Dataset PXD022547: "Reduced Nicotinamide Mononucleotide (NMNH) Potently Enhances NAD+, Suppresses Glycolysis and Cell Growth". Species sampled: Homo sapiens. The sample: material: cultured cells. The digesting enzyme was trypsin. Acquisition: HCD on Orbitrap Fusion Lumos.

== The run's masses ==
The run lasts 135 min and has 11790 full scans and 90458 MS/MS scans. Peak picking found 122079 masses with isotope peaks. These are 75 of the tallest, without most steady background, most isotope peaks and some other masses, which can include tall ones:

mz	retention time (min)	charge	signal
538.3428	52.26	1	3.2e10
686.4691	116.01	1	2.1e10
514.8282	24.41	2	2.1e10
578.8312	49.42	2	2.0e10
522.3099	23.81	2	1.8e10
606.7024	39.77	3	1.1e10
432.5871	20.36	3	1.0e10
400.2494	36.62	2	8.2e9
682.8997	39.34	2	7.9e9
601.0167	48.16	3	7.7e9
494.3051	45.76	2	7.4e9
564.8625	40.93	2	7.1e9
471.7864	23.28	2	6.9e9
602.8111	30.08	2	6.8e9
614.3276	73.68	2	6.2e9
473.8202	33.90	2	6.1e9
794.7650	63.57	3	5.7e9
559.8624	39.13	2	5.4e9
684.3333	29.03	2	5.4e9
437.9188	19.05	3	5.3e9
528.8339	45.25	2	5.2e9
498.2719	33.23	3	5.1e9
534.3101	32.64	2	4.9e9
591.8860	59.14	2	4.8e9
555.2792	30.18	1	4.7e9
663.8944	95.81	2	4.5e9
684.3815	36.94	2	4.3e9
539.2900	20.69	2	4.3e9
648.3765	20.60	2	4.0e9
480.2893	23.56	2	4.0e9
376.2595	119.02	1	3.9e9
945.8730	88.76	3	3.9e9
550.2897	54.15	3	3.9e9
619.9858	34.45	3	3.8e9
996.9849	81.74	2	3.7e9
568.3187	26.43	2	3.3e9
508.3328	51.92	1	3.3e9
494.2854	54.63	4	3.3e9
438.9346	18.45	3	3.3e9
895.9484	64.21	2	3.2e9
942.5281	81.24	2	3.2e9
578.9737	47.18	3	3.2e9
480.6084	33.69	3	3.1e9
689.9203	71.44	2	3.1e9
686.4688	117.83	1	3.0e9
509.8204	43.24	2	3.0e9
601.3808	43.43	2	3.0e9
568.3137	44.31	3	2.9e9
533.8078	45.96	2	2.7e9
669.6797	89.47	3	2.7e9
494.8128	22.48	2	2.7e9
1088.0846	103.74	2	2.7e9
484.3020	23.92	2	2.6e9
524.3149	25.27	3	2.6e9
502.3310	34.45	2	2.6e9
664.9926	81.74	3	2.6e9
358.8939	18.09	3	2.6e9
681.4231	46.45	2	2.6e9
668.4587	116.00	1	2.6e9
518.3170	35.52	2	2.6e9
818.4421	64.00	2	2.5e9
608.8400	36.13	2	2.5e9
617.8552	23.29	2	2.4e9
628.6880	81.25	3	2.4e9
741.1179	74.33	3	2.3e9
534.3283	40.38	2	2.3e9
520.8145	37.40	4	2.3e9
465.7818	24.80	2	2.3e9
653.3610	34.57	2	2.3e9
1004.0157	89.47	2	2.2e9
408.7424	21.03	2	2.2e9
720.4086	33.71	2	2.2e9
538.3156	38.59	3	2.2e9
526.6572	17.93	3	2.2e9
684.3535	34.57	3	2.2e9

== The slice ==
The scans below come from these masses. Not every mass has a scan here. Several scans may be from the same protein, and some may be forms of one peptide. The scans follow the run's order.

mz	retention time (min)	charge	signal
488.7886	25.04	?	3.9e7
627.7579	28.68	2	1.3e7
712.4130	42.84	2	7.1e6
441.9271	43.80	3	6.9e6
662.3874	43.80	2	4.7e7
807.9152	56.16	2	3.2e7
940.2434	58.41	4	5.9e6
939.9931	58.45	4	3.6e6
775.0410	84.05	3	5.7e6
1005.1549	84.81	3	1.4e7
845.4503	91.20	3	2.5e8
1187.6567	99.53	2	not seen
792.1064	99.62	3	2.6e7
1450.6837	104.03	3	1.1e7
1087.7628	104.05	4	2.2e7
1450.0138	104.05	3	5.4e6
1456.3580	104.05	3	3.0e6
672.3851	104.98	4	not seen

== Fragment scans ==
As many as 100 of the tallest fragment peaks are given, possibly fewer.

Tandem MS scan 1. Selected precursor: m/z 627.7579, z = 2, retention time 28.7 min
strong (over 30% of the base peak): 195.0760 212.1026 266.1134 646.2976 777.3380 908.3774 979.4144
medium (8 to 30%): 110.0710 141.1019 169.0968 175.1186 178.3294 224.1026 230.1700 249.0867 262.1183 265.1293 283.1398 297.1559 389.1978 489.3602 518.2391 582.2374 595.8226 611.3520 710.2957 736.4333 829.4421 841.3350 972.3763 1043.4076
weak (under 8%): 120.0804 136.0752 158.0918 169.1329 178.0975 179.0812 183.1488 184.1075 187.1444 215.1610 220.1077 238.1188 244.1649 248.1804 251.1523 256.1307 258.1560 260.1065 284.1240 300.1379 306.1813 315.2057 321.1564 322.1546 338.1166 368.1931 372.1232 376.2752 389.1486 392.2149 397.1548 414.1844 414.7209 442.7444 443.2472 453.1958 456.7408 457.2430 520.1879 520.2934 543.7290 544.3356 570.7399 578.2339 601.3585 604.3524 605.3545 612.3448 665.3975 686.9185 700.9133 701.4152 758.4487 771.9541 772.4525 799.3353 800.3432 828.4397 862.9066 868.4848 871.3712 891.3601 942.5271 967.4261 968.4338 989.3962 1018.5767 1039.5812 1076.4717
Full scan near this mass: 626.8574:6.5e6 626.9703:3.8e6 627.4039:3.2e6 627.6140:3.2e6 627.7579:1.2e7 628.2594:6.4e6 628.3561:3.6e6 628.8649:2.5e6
Candidates, best first:
#1 NPAMMQEMM(+15.99)R, probability 0.90
#2 NPAMMQEM(+15.99)MR, probability 0.10
Localization is not certain.
Peak identities for the leading candidate: 158.0918 is y1-17, 175.1186 is y1, 184.1075 is a2, 195.0760 is b2-17, 212.1026 is b2, 258.1560 is y2-64, 265.1293 is b3-18, 266.1134 is b3-17, 283.1398 is b3, 300.1379 is int. PAM, 322.1546 is y2, 389.1486 is int. MQE, 389.1978 is y3-64, 397.1548 is b4-17, 414.1844 is b4, 453.1958 is y3, 518.2391 is y4-64, 520.1879 is int. MMQE, 570.7399 is y9^2, 582.2374 is y4, 646.2976 is y5-64, 710.2957 is y5, 777.3380 is y6-64, 841.3350 is y6, 908.3774 is y7-64, 972.3763 is y7, 979.4144 is y8-64, 1043.4076 is y8, 1076.4717 is y9-64

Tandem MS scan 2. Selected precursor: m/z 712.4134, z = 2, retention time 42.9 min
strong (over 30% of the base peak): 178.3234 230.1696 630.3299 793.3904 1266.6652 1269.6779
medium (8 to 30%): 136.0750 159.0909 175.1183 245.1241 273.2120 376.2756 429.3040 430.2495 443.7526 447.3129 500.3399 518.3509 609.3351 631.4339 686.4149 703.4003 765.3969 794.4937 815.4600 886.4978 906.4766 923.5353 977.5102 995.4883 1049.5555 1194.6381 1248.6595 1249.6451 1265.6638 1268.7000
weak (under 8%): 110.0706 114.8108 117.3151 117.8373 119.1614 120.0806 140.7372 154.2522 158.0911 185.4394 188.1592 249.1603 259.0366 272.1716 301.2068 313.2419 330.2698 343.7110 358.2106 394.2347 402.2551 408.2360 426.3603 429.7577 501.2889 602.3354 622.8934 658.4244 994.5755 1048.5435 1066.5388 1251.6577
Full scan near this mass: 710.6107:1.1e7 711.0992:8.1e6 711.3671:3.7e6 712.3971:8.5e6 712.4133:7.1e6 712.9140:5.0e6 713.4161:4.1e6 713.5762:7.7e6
Candidates, best first:
#1 (+229.16)-AEAEYIAAK(+229.16), probability 0.99
Peak identities: 136.0750 is Imm-Y, 230.1696 is whole tag, 273.2120 is a1, 301.2068 is b1, 376.2756 is y1, 402.2551 is a2, 429.3040 is y2-18, 430.2495 is b2, 447.3129 is y2, 500.3399 is y3-18, 501.2889 is b3, 518.3509 is y3, 602.3354 is a4, 630.3299 is b4, 631.4339 is y4, 703.4003 is prec-18^2, 765.3969 is a5, 793.3904 is b5, 794.4937 is y5, 906.4766 is b6, 923.5353 is y6, 977.5102 is b7, 994.5755 is y7, 1048.5435 is b8

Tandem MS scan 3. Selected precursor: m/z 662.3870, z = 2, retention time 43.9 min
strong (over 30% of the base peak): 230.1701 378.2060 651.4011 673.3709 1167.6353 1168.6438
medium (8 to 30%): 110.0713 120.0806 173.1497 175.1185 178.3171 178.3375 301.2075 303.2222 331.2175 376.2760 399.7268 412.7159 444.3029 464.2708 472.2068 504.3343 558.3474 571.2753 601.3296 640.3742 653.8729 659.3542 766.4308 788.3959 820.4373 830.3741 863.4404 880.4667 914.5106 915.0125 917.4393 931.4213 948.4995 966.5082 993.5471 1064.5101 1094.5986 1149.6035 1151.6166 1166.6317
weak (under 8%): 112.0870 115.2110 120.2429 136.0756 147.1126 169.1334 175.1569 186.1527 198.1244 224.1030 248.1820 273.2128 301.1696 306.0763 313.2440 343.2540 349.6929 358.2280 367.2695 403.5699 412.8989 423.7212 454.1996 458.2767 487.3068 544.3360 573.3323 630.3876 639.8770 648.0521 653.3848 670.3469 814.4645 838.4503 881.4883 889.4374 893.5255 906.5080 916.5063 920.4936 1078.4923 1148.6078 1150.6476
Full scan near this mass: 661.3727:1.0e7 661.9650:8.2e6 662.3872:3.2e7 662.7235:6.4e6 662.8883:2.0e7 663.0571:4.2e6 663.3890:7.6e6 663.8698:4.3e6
Candidates, best first:
#1 (+229.16)-TLNDFQK(+229.16), probability 0.99
Peak identities: 120.0806 is Imm-F, 230.1701 is whole tag, 303.2222 is a1, 331.2175 is b1, 376.2760 is y1, 444.3029 is b2, 487.3068 is y2-17, 504.3343 is y2, 558.3474 is b3, 651.4011 is y3, 653.3848 is prec-18^2, 653.8729 is prec-17^2, 673.3709 is b4, 766.4308 is y4, 820.4373 is b5, 863.4404 is y5-17, 880.4667 is y5, 948.4995 is b6, 993.5471 is y6

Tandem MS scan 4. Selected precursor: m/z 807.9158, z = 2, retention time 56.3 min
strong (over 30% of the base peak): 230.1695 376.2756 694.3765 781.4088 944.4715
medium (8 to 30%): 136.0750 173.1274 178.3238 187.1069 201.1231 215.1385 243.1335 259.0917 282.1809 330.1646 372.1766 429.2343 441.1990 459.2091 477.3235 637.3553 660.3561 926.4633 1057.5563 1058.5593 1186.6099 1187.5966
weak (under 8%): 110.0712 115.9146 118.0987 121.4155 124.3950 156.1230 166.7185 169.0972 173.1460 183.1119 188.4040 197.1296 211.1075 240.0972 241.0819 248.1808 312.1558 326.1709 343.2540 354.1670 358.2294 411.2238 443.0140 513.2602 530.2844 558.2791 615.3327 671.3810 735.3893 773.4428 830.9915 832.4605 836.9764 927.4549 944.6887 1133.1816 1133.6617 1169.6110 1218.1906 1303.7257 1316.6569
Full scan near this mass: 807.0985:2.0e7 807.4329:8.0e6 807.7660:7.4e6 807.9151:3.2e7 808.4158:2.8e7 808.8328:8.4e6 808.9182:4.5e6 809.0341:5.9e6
Candidates, best first: unidentified

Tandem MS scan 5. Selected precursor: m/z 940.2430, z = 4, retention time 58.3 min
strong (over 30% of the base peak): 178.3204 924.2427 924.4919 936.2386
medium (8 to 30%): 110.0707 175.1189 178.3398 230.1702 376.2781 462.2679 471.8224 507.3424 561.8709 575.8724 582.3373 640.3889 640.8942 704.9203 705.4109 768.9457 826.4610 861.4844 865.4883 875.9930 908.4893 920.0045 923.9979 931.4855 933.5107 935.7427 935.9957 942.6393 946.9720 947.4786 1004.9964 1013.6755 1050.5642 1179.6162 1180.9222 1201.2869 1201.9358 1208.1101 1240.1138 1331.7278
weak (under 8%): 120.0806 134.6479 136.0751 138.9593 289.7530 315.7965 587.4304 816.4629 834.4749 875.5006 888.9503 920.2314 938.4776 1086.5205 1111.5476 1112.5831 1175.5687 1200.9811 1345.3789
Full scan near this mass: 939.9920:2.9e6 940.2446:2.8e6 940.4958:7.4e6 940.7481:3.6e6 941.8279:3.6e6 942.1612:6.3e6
Candidates, best first:
#1 (+229.16)-K(+229.16)LLEAHEEQN(+0.98)VDSYTESVK(+229.16)EYDSISR, probability 0.60
#2 (+229.16)-K(+229.16)LLEAHEEQNVDSYTESVK(+229.16)EYDSISR as its M+1 isotope, probability 0.25
Either deamidation, or the instrument picked a heavier isotope.
Peak identities for the leading candidate: 110.0707 is Imm-H, 136.0751 is Imm-Y, 175.1189 is y1, 230.1702 is whole tag, 462.2679 is y4, 471.8224 is b4^2, 507.3424 is b5^2, 575.8724 is b6^2, 587.4304 is b1, 640.3889 is b7^2, 640.8942 is b7^2 M+1, 704.9203 is b8^2, 768.9457 is b9^2, 826.4610 is b10^2, 875.9930 is b11^2, 924.4919 is b12-18^2, 933.5107 is b12^2, 935.7427 is prec-18^4, 935.9957 is prec-17^4, 936.2386 is prec-17^4 M+1, 938.4776 is y14-17^2, 942.6393 is b4, 946.9720 is y14^2, 947.4786 is y14^2 M+1, 1013.6755 is b5, 1111.5476 is y17^2, 1175.5687 is y18^2, 1208.1101 is b17-18^2

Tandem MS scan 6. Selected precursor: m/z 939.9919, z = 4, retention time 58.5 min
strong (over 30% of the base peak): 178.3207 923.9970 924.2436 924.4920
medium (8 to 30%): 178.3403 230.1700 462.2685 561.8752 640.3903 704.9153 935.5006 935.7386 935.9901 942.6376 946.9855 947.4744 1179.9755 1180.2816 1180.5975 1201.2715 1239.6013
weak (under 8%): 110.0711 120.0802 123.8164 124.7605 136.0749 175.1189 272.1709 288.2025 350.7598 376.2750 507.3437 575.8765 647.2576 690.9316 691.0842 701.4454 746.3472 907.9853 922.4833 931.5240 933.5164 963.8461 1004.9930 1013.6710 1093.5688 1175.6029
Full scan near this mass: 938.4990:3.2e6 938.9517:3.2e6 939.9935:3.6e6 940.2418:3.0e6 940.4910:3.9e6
Candidates, best first:
#1 (+229.16)-K(+229.16)LLEAHEEQNVDSYTESVK(+229.16)EYDSISR, probability 0.90
Peak identities: 110.0711 is Imm-H, 136.0749 is Imm-Y, 175.1189 is y1, 230.1700 is whole tag, 350.7598 is b2^2, 462.2685 is y4, 507.3437 is b5^2, 575.8765 is b6^2, 640.3903 is b7^2, 704.9153 is b8^2, 923.9970 is b12-18^2, 924.4920 is b12-17^2, 935.5006 is prec-18^4, 935.7386 is prec-17^4, 935.9901 is prec-17^4 M+1, 942.6376 is b4, 946.9855 is y14^2, 1013.6710 is b5, 1239.6013 is y19^2

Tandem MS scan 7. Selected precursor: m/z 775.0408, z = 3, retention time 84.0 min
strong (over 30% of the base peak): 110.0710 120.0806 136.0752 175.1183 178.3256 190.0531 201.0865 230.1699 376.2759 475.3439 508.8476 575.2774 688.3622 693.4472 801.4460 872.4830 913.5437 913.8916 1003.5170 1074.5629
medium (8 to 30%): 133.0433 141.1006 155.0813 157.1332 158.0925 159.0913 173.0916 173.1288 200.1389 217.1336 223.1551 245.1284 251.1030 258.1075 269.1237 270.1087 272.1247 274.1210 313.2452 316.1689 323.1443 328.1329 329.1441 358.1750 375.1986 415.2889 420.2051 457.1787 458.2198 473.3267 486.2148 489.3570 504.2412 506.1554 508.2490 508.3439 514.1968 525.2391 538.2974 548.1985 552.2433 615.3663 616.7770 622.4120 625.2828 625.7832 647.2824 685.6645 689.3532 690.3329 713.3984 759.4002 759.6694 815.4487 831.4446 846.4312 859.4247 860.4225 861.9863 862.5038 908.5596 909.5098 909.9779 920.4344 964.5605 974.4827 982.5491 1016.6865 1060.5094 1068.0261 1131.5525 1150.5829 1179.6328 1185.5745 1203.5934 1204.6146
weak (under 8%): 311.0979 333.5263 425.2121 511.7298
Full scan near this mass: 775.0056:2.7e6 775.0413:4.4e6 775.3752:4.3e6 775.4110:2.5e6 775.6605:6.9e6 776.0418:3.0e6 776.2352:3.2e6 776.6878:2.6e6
Candidates, best first:
#1 (+42.01)-M(+15.99)DNSGK(+229.16)EAEAMALLAEAER, probability 0.99
Peak identities: 158.0925 is y1-17, 175.1183 is y1, 190.0531 is b1, 230.1699 is whole tag, 272.1247 is int. AEA, 274.1210 is int. AMA, 316.1689 is int. MAL, 358.1750 is y3-17, 375.1986 is y3, 504.2412 is y4, 506.1554 is b4, 525.2391 is b7^2, 552.2433 is b8-17^2, 575.2774 is y5, 615.3663 is int. GK(+229.16)EA, 625.2828 is b9^2, 625.7832 is b9^2 M+1, 688.3622 is y6, 801.4460 is y7, 872.4830 is y8, 920.4344 is b6, 1003.5170 is y9, 1074.5629 is y10, 1203.5934 is y11

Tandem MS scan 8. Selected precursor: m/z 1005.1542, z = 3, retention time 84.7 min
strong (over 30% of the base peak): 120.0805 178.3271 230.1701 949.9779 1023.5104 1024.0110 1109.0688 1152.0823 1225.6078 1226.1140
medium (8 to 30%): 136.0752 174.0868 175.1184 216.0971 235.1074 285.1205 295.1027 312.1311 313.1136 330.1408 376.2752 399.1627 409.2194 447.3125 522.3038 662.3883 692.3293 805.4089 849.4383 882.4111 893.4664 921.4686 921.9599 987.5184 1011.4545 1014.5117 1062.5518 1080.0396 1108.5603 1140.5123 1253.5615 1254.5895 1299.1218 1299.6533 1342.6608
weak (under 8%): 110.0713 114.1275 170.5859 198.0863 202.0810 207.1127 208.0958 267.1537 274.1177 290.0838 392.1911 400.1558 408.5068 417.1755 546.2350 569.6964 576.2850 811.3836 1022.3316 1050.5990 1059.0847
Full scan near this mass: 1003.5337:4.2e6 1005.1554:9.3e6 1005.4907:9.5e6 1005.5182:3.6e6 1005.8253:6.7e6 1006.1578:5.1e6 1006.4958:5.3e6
Candidates, best first:
#1 NSQSFFSGLFGGSSK(+229.16)IEEAC(+57.02)EIYAR, probability 0.99
Peak identities: 120.0805 is Imm-F, 136.0752 is Imm-Y, 174.0868 is a2, 175.1184 is y1, 198.0863 is int. SQ-18, 202.0810 is b2, 207.1127 is int. SF-28, 216.0971 is int. SQ, 230.1701 is whole tag, 235.1074 is int. SF, 312.1311 is b3-18, 313.1136 is b3-17, 330.1408 is b3, 392.1911 is y3-17, 399.1627 is b4-18, 409.2194 is y3, 417.1755 is b4, 522.3038 is y4, 546.2350 is b5-18, 811.3836 is y6, 849.4383 is y12^2, 882.4111 is y7, 921.4686 is y14^2, 949.9779 is y15^2, 1011.4545 is y8, 1014.5117 is y16-18^2, 1023.5104 is y16^2, 1024.0110 is y16^2 M+1, 1080.0396 is y17^2, 1108.5603 is y18^2, 1109.0688 is y18^2 M+1, 1140.5123 is y9, 1152.0823 is y19^2, 1225.6078 is y20^2, 1226.1140 is y20^2 M+1, 1342.6608 is y22^2

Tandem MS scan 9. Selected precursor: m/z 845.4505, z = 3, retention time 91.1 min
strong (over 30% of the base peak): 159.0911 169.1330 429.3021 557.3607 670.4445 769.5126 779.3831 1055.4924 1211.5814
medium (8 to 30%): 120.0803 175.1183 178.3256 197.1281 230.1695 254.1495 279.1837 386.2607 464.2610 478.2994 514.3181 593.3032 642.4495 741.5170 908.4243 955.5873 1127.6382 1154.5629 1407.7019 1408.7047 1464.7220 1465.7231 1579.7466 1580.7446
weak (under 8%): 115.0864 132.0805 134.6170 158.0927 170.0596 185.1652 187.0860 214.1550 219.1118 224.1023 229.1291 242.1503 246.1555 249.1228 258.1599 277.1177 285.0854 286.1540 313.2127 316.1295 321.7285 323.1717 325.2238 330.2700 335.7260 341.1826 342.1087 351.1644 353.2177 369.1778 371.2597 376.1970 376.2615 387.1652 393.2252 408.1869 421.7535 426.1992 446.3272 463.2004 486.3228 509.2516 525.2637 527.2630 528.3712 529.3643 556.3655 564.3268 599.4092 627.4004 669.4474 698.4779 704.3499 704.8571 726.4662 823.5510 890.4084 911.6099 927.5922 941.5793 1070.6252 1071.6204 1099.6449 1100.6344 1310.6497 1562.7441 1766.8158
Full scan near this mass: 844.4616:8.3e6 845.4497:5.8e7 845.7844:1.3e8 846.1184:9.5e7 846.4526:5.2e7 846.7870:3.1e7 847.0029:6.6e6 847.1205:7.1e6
Candidates, best first: not identified

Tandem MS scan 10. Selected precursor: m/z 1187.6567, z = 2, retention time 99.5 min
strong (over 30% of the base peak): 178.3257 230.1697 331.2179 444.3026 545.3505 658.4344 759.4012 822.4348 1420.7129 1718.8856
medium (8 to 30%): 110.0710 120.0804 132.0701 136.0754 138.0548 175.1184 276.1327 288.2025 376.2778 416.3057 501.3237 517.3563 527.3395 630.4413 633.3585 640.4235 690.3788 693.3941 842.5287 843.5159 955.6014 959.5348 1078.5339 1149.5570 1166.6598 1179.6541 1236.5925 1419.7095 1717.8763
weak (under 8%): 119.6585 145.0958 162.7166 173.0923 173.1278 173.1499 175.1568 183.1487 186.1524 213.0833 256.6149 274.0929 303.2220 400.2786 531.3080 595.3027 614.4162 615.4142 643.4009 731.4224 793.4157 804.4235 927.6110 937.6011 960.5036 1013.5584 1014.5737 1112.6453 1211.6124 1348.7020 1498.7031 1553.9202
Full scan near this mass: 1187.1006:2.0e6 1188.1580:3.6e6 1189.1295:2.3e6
Candidates, best first:
#1 (+229.16)-TLTLPSLPLNSADEIYELR, probability 0.99
Peak identities: 136.0754 is Imm-Y, 175.1184 is y1, 230.1697 is whole tag, 288.2025 is y2, 303.2220 is a1, 331.2179 is b1, 416.3057 is a2, 444.3026 is b2, 517.3563 is a3, 527.3395 is b3-18, 545.3505 is b3, 630.4413 is a4, 640.4235 is b4-18, 658.4344 is b4, 693.3941 is y5, 804.4235 is y6-18, 822.4348 is y6, 927.6110 is a7, 937.6011 is b7-18, 955.6014 is b7, 1419.7095 is y12

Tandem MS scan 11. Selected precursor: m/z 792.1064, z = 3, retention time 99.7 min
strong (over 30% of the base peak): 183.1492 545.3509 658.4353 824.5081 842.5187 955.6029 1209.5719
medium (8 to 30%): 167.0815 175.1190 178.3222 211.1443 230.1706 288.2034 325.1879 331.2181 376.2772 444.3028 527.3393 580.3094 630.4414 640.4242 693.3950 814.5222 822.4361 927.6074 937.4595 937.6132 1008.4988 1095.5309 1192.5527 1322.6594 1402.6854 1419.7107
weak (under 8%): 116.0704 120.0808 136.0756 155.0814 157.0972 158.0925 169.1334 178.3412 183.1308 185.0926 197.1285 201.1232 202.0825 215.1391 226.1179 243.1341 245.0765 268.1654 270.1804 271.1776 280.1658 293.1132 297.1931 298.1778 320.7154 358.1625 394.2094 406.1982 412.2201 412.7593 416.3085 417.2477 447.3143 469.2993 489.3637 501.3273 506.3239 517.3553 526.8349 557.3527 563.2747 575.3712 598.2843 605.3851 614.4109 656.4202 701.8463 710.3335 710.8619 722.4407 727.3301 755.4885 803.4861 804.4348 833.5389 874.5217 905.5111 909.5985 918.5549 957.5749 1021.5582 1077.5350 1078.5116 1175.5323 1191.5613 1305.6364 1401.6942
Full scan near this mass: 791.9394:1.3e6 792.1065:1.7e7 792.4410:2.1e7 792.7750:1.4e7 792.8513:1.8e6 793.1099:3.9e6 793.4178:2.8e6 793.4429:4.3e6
The same neutral mass as scan 10, in a different charge state and at about the same time. The peaks in common include that scan's b3, b4, b7, y1, y2, y5, y6 and y12.
Candidates, best first:
#1 (+229.16)-TLTLPSLPLNSADEIYELR, probability 0.99
Peak identities: 136.0756 is Imm-Y, 157.0972 is int. PS-28, 158.0925 is y1-17, 167.0815 is int. PS-18, 175.1190 is y1, 183.1492 is int. LP-28, 185.0926 is int. PS, 197.1285 is int. LT-18, 201.1232 is int. SL, 202.0825 is int. NS, 211.1443 is int. LP, 215.1391 is int. LT, 230.1706 is whole tag, 243.1341 is int. EI, 245.0765 is int. DE, 271.1776 is y2-17, 280.1658 is int. LPS-18, 288.2034 is y2, 293.1132 is int. YE, 298.1778 is int. LPS, 325.1879 is int. PLN, 331.2181 is b1, 358.1625 is int. DEI, 406.1982 is int. EIY, 412.2201 is int. PLNS, 416.3085 is a2, 417.2477 is y3, 444.3028 is b2, 517.3553 is a3, 527.3393 is b3-18, 545.3509 is b3, 580.3094 is y4, 598.2843 is int. PLNSAD, 630.4414 is a4, 640.4242 is b4-18, 658.4353 is b4, 693.3950 is y5, 701.8463 is y12-17^2, 755.4885 is b5, 814.5222 is a6, 822.4361 is y6, 824.5081 is b6-18, 842.5187 is b6, 927.6074 is a7, 937.4595 is y7, 955.6029 is b7, 1008.4988 is y8, 1078.5116 is y9-17, 1095.5309 is y9, 1191.5613 is y10-18, 1192.5527 is y10-17, 1209.5719 is y10, 1305.6364 is y11-17, 1322.6594 is y11, 1401.6942 is y12-18, 1402.6854 is y12-17, 1419.7107 is y12

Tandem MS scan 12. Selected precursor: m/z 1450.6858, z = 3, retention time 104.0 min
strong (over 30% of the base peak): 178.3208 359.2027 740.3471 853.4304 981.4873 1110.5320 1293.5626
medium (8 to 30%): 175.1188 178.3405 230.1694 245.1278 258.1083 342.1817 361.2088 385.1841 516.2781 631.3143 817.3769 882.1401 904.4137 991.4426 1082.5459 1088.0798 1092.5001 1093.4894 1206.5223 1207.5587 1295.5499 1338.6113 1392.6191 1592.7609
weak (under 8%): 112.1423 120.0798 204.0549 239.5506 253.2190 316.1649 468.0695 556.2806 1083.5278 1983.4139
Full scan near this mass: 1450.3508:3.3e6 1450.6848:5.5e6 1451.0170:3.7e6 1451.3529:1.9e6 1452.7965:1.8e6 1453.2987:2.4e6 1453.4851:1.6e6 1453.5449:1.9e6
Candidates, best first:
#1 (+229.16)-MYTDIQEPMLSAAQEQFGGNPFASLVSNTSSGEGSQPSR as its M+2 isotope, probability 0.90
Peak identities: 120.0798 is Imm-F, 175.1188 is y1, 230.1694 is whole tag, 245.1278 is int. PF, 258.1083 is int. QE, 316.1649 is y6^2, 342.1817 is int. PML, 359.2027 is y3, 361.2088 is b1, 516.2781 is int. PFASL, 556.2806 is y5-18, 631.3143 is y6, 740.3471 is b4, 817.3769 is y8, 853.4304 is b5, 904.4137 is y9, 981.4873 is b6, 991.4426 is y10, 1092.5001 is y11, 1110.5320 is b7, 1206.5223 is y12, 1293.5626 is y13, 1338.6113 is b9, 1392.6191 is y14, 1592.7609 is y16

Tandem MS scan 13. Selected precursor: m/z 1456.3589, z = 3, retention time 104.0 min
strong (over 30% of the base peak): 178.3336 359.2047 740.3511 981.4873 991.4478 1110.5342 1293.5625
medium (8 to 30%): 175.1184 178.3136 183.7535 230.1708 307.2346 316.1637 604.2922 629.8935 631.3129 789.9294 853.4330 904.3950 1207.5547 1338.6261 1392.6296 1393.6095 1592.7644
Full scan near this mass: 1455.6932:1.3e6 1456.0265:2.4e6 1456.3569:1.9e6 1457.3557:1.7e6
Candidates, best first:
#1 (+229.16)-MYTDIQEPM(+15.99)LSAAQEQFGGNPFASLVSNTSSGEGSQPSR as its M+3 isotope, probability 0.60
#2 (+229.16)-MYTDIQEPMLSAAQEQFGGNP(+15.99)FASLVSNTSSGEGSQPSR as its M+3 isotope, probability 0.25
Localization is not certain.
Peak identities for the leading candidate: 175.1184 is y1, 230.1708 is whole tag, 316.1637 is y6^2, 359.2047 is y3, 631.3129 is y6, 740.3511 is b4, 853.4330 is b5, 904.3950 is y9, 981.4873 is b6, 991.4478 is y10, 1110.5342 is b7, 1293.5625 is y13, 1392.6296 is y14, 1592.7644 is y16

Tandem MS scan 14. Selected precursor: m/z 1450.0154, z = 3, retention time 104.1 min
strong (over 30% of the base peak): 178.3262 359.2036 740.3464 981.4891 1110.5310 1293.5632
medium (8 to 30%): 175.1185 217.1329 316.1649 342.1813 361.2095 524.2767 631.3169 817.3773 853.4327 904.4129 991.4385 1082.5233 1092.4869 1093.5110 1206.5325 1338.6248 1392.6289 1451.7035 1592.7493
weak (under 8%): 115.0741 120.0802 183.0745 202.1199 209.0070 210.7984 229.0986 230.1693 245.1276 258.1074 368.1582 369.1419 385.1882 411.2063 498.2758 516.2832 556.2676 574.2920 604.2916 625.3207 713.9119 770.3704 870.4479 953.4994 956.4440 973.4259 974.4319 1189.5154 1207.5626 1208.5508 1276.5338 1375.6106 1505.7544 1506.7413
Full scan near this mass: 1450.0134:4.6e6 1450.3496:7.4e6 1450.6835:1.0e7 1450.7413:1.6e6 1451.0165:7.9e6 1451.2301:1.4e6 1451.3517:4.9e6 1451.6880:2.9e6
Candidates, best first:
#1 (+229.16)-MYTDIQEPMLSAAQEQFGGNPFASLVSNTSSGEGSQPSR, probability 0.99
Peak identities: 120.0802 is Imm-F, 175.1185 is y1, 217.1329 is int. PF-28, 229.0986 is int. PM, 230.1693 is whole tag, 245.1276 is int. PF, 258.1074 is int. QE, 316.1649 is y6^2, 342.1813 is int. PML, 359.2036 is y3, 361.2095 is b1, 516.2832 is int. PFASL, 524.2767 is b2, 574.2920 is y5, 625.3207 is b3, 631.3169 is y6, 740.3464 is b4, 817.3773 is y8, 853.4327 is b5, 904.4129 is y9, 953.4994 is a6, 973.4259 is y10-18, 974.4319 is y10-18 M+1, 981.4891 is b6, 991.4385 is y10, 1092.4869 is y11, 1093.5110 is b7-17, 1110.5310 is b7, 1189.5154 is y12-17, 1206.5325 is y12, 1276.5338 is y13-17, 1293.5632 is y13, 1338.6248 is b9, 1375.6106 is y14-17, 1392.6289 is y14, 1451.7035 is b10, 1592.7493 is y16

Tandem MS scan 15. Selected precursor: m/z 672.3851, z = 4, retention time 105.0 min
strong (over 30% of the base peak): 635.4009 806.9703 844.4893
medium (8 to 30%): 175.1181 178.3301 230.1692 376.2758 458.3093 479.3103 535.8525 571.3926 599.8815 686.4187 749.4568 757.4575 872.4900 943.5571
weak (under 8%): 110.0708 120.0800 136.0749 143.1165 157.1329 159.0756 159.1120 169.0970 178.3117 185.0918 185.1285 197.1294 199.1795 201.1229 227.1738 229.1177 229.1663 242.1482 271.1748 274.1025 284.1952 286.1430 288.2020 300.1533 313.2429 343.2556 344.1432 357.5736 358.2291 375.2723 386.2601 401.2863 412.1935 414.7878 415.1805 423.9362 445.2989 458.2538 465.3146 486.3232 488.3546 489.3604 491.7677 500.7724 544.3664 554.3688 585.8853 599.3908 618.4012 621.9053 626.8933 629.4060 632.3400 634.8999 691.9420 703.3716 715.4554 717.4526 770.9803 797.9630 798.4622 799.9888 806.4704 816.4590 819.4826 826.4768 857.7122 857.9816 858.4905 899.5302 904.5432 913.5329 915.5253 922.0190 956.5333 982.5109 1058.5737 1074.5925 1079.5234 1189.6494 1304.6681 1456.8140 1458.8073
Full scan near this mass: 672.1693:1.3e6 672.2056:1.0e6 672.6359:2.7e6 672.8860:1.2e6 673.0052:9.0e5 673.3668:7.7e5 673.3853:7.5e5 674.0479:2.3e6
Candidates, best first:
#1 (+229.16)-IQK(+229.16)ELQALDDMVSADIGILR, probability 0.99
Peak identities: 157.1329 is int. AL-28, 159.0756 is int. SA, 175.1181 is y1, 185.1285 is int. AL, 199.1795 is int. IL-28, 201.1229 is int. LD-28, 227.1738 is int. IL, 229.1177 is int. LD, 230.1692 is whole tag, 242.1482 is int. LQ, 271.1748 is y2-17, 274.1025 is int. SAD, 284.1952 is int. IGI, 288.2020 is y2, 300.1533 is int. ALD, 343.2556 is b1, 344.1432 is int. LDD, 401.2863 is y3, 414.7878 is b3^2, 415.1805 is int. ALDD, 458.3093 is y4, 479.3103 is b4^2, 486.3232 is int. QK(+229.16), 535.8525 is b5^2, 554.3688 is y5-17, 571.3926 is y5, 599.8815 is b6^2, 626.8933 is b7-17^2, 635.4009 is b7^2, 686.4187 is y6, 691.9420 is b8^2, 749.4568 is b9^2, 757.4575 is y7, 797.9630 is b10-18^2, 798.4622 is b10-17^2, 806.9703 is b10^2, 826.4768 is y8-18, 844.4893 is y8, 872.4900 is b11^2, 922.0190 is b12^2, 943.5571 is y9, 956.5333 is b13-18^2, 1058.5737 is b15^2, 1074.5925 is y10

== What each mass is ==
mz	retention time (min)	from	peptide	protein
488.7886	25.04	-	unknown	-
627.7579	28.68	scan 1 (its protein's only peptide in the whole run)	NPAMMQEMM(+15.99)R (site uncertain)	UBQLN1 (or a close relative) (rests on one peptide)
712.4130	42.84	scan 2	(+229.16)-AEAEYIAAK(+229.16)	GORAB
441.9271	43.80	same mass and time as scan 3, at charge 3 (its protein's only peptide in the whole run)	(+229.16)-TLNDFQK(+229.16)	HERVK_113 (or a close relative) (rests on one peptide)
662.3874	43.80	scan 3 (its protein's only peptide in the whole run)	(+229.16)-TLNDFQK(+229.16)	HERVK_113 (or a close relative) (rests on one peptide)
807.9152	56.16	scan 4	unknown	-
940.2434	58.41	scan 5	(+229.16)-K(+229.16)LLEAHEEQN(+0.98)VDSYTESVK(+229.16)EYDSISR (uncertain)	NAPA
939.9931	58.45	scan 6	(+229.16)-K(+229.16)LLEAHEEQNVDSYTESVK(+229.16)EYDSISR	NAPA
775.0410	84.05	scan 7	(+42.01)-M(+15.99)DNSGK(+229.16)EAEAMALLAEAER	NAPA
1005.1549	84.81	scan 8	NSQSFFSGLFGGSSK(+229.16)IEEAC(+57.02)EIYAR	NAPA
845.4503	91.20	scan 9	unknown	-
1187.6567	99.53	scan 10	(+229.16)-TLTLPSLPLNSADEIYELR	CD109
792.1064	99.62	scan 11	(+229.16)-TLTLPSLPLNSADEIYELR	CD109
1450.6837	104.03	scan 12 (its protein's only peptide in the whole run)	(+229.16)-MYTDIQEPMLSAAQEQFGGNPFASLVSNTSSGEGSQPSR as its M+2 isotope	UBQLN1 (rests on one peptide)
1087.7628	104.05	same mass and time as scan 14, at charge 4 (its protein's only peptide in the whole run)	(+229.16)-MYTDIQEPMLSAAQEQFGGNPFASLVSNTSSGEGSQPSR	UBQLN1 (rests on one peptide)
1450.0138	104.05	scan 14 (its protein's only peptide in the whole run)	(+229.16)-MYTDIQEPMLSAAQEQFGGNPFASLVSNTSSGEGSQPSR	UBQLN1 (rests on one peptide)
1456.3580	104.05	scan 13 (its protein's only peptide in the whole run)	(+229.16)-MYTDIQEPM(+15.99)LSAAQEQFGGNPFASLVSNTSSGEGSQPSR as its M+3 isotope (site uncertain)	UBQLN1 (rests on one peptide)
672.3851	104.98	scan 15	(+229.16)-IQK(+229.16)ELQALDDMVSADIGILR	GORAB

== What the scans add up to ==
- Scans 1, 12, 13 and 14: 2 peptides of Ubiquilin-1 (UBQLN1, Q9UMX0). These scans cover residues 244-253 and 275-313 of its 589 residues. 1 of the peptides could also come from a close relative.
- Scans 2 and 15: 2 peptides of RAB6-interacting golgin (GORAB, Q5T7V8). These scans cover residues 188-207 and 227-235 of its 369 residues.
- Scans 5, 6, 7 and 8: 3 peptides of Alpha-soluble NSF attachment protein (NAPA, P54920). These scans cover residues 1-19, 23-47 and 246-271 of its 295 residues.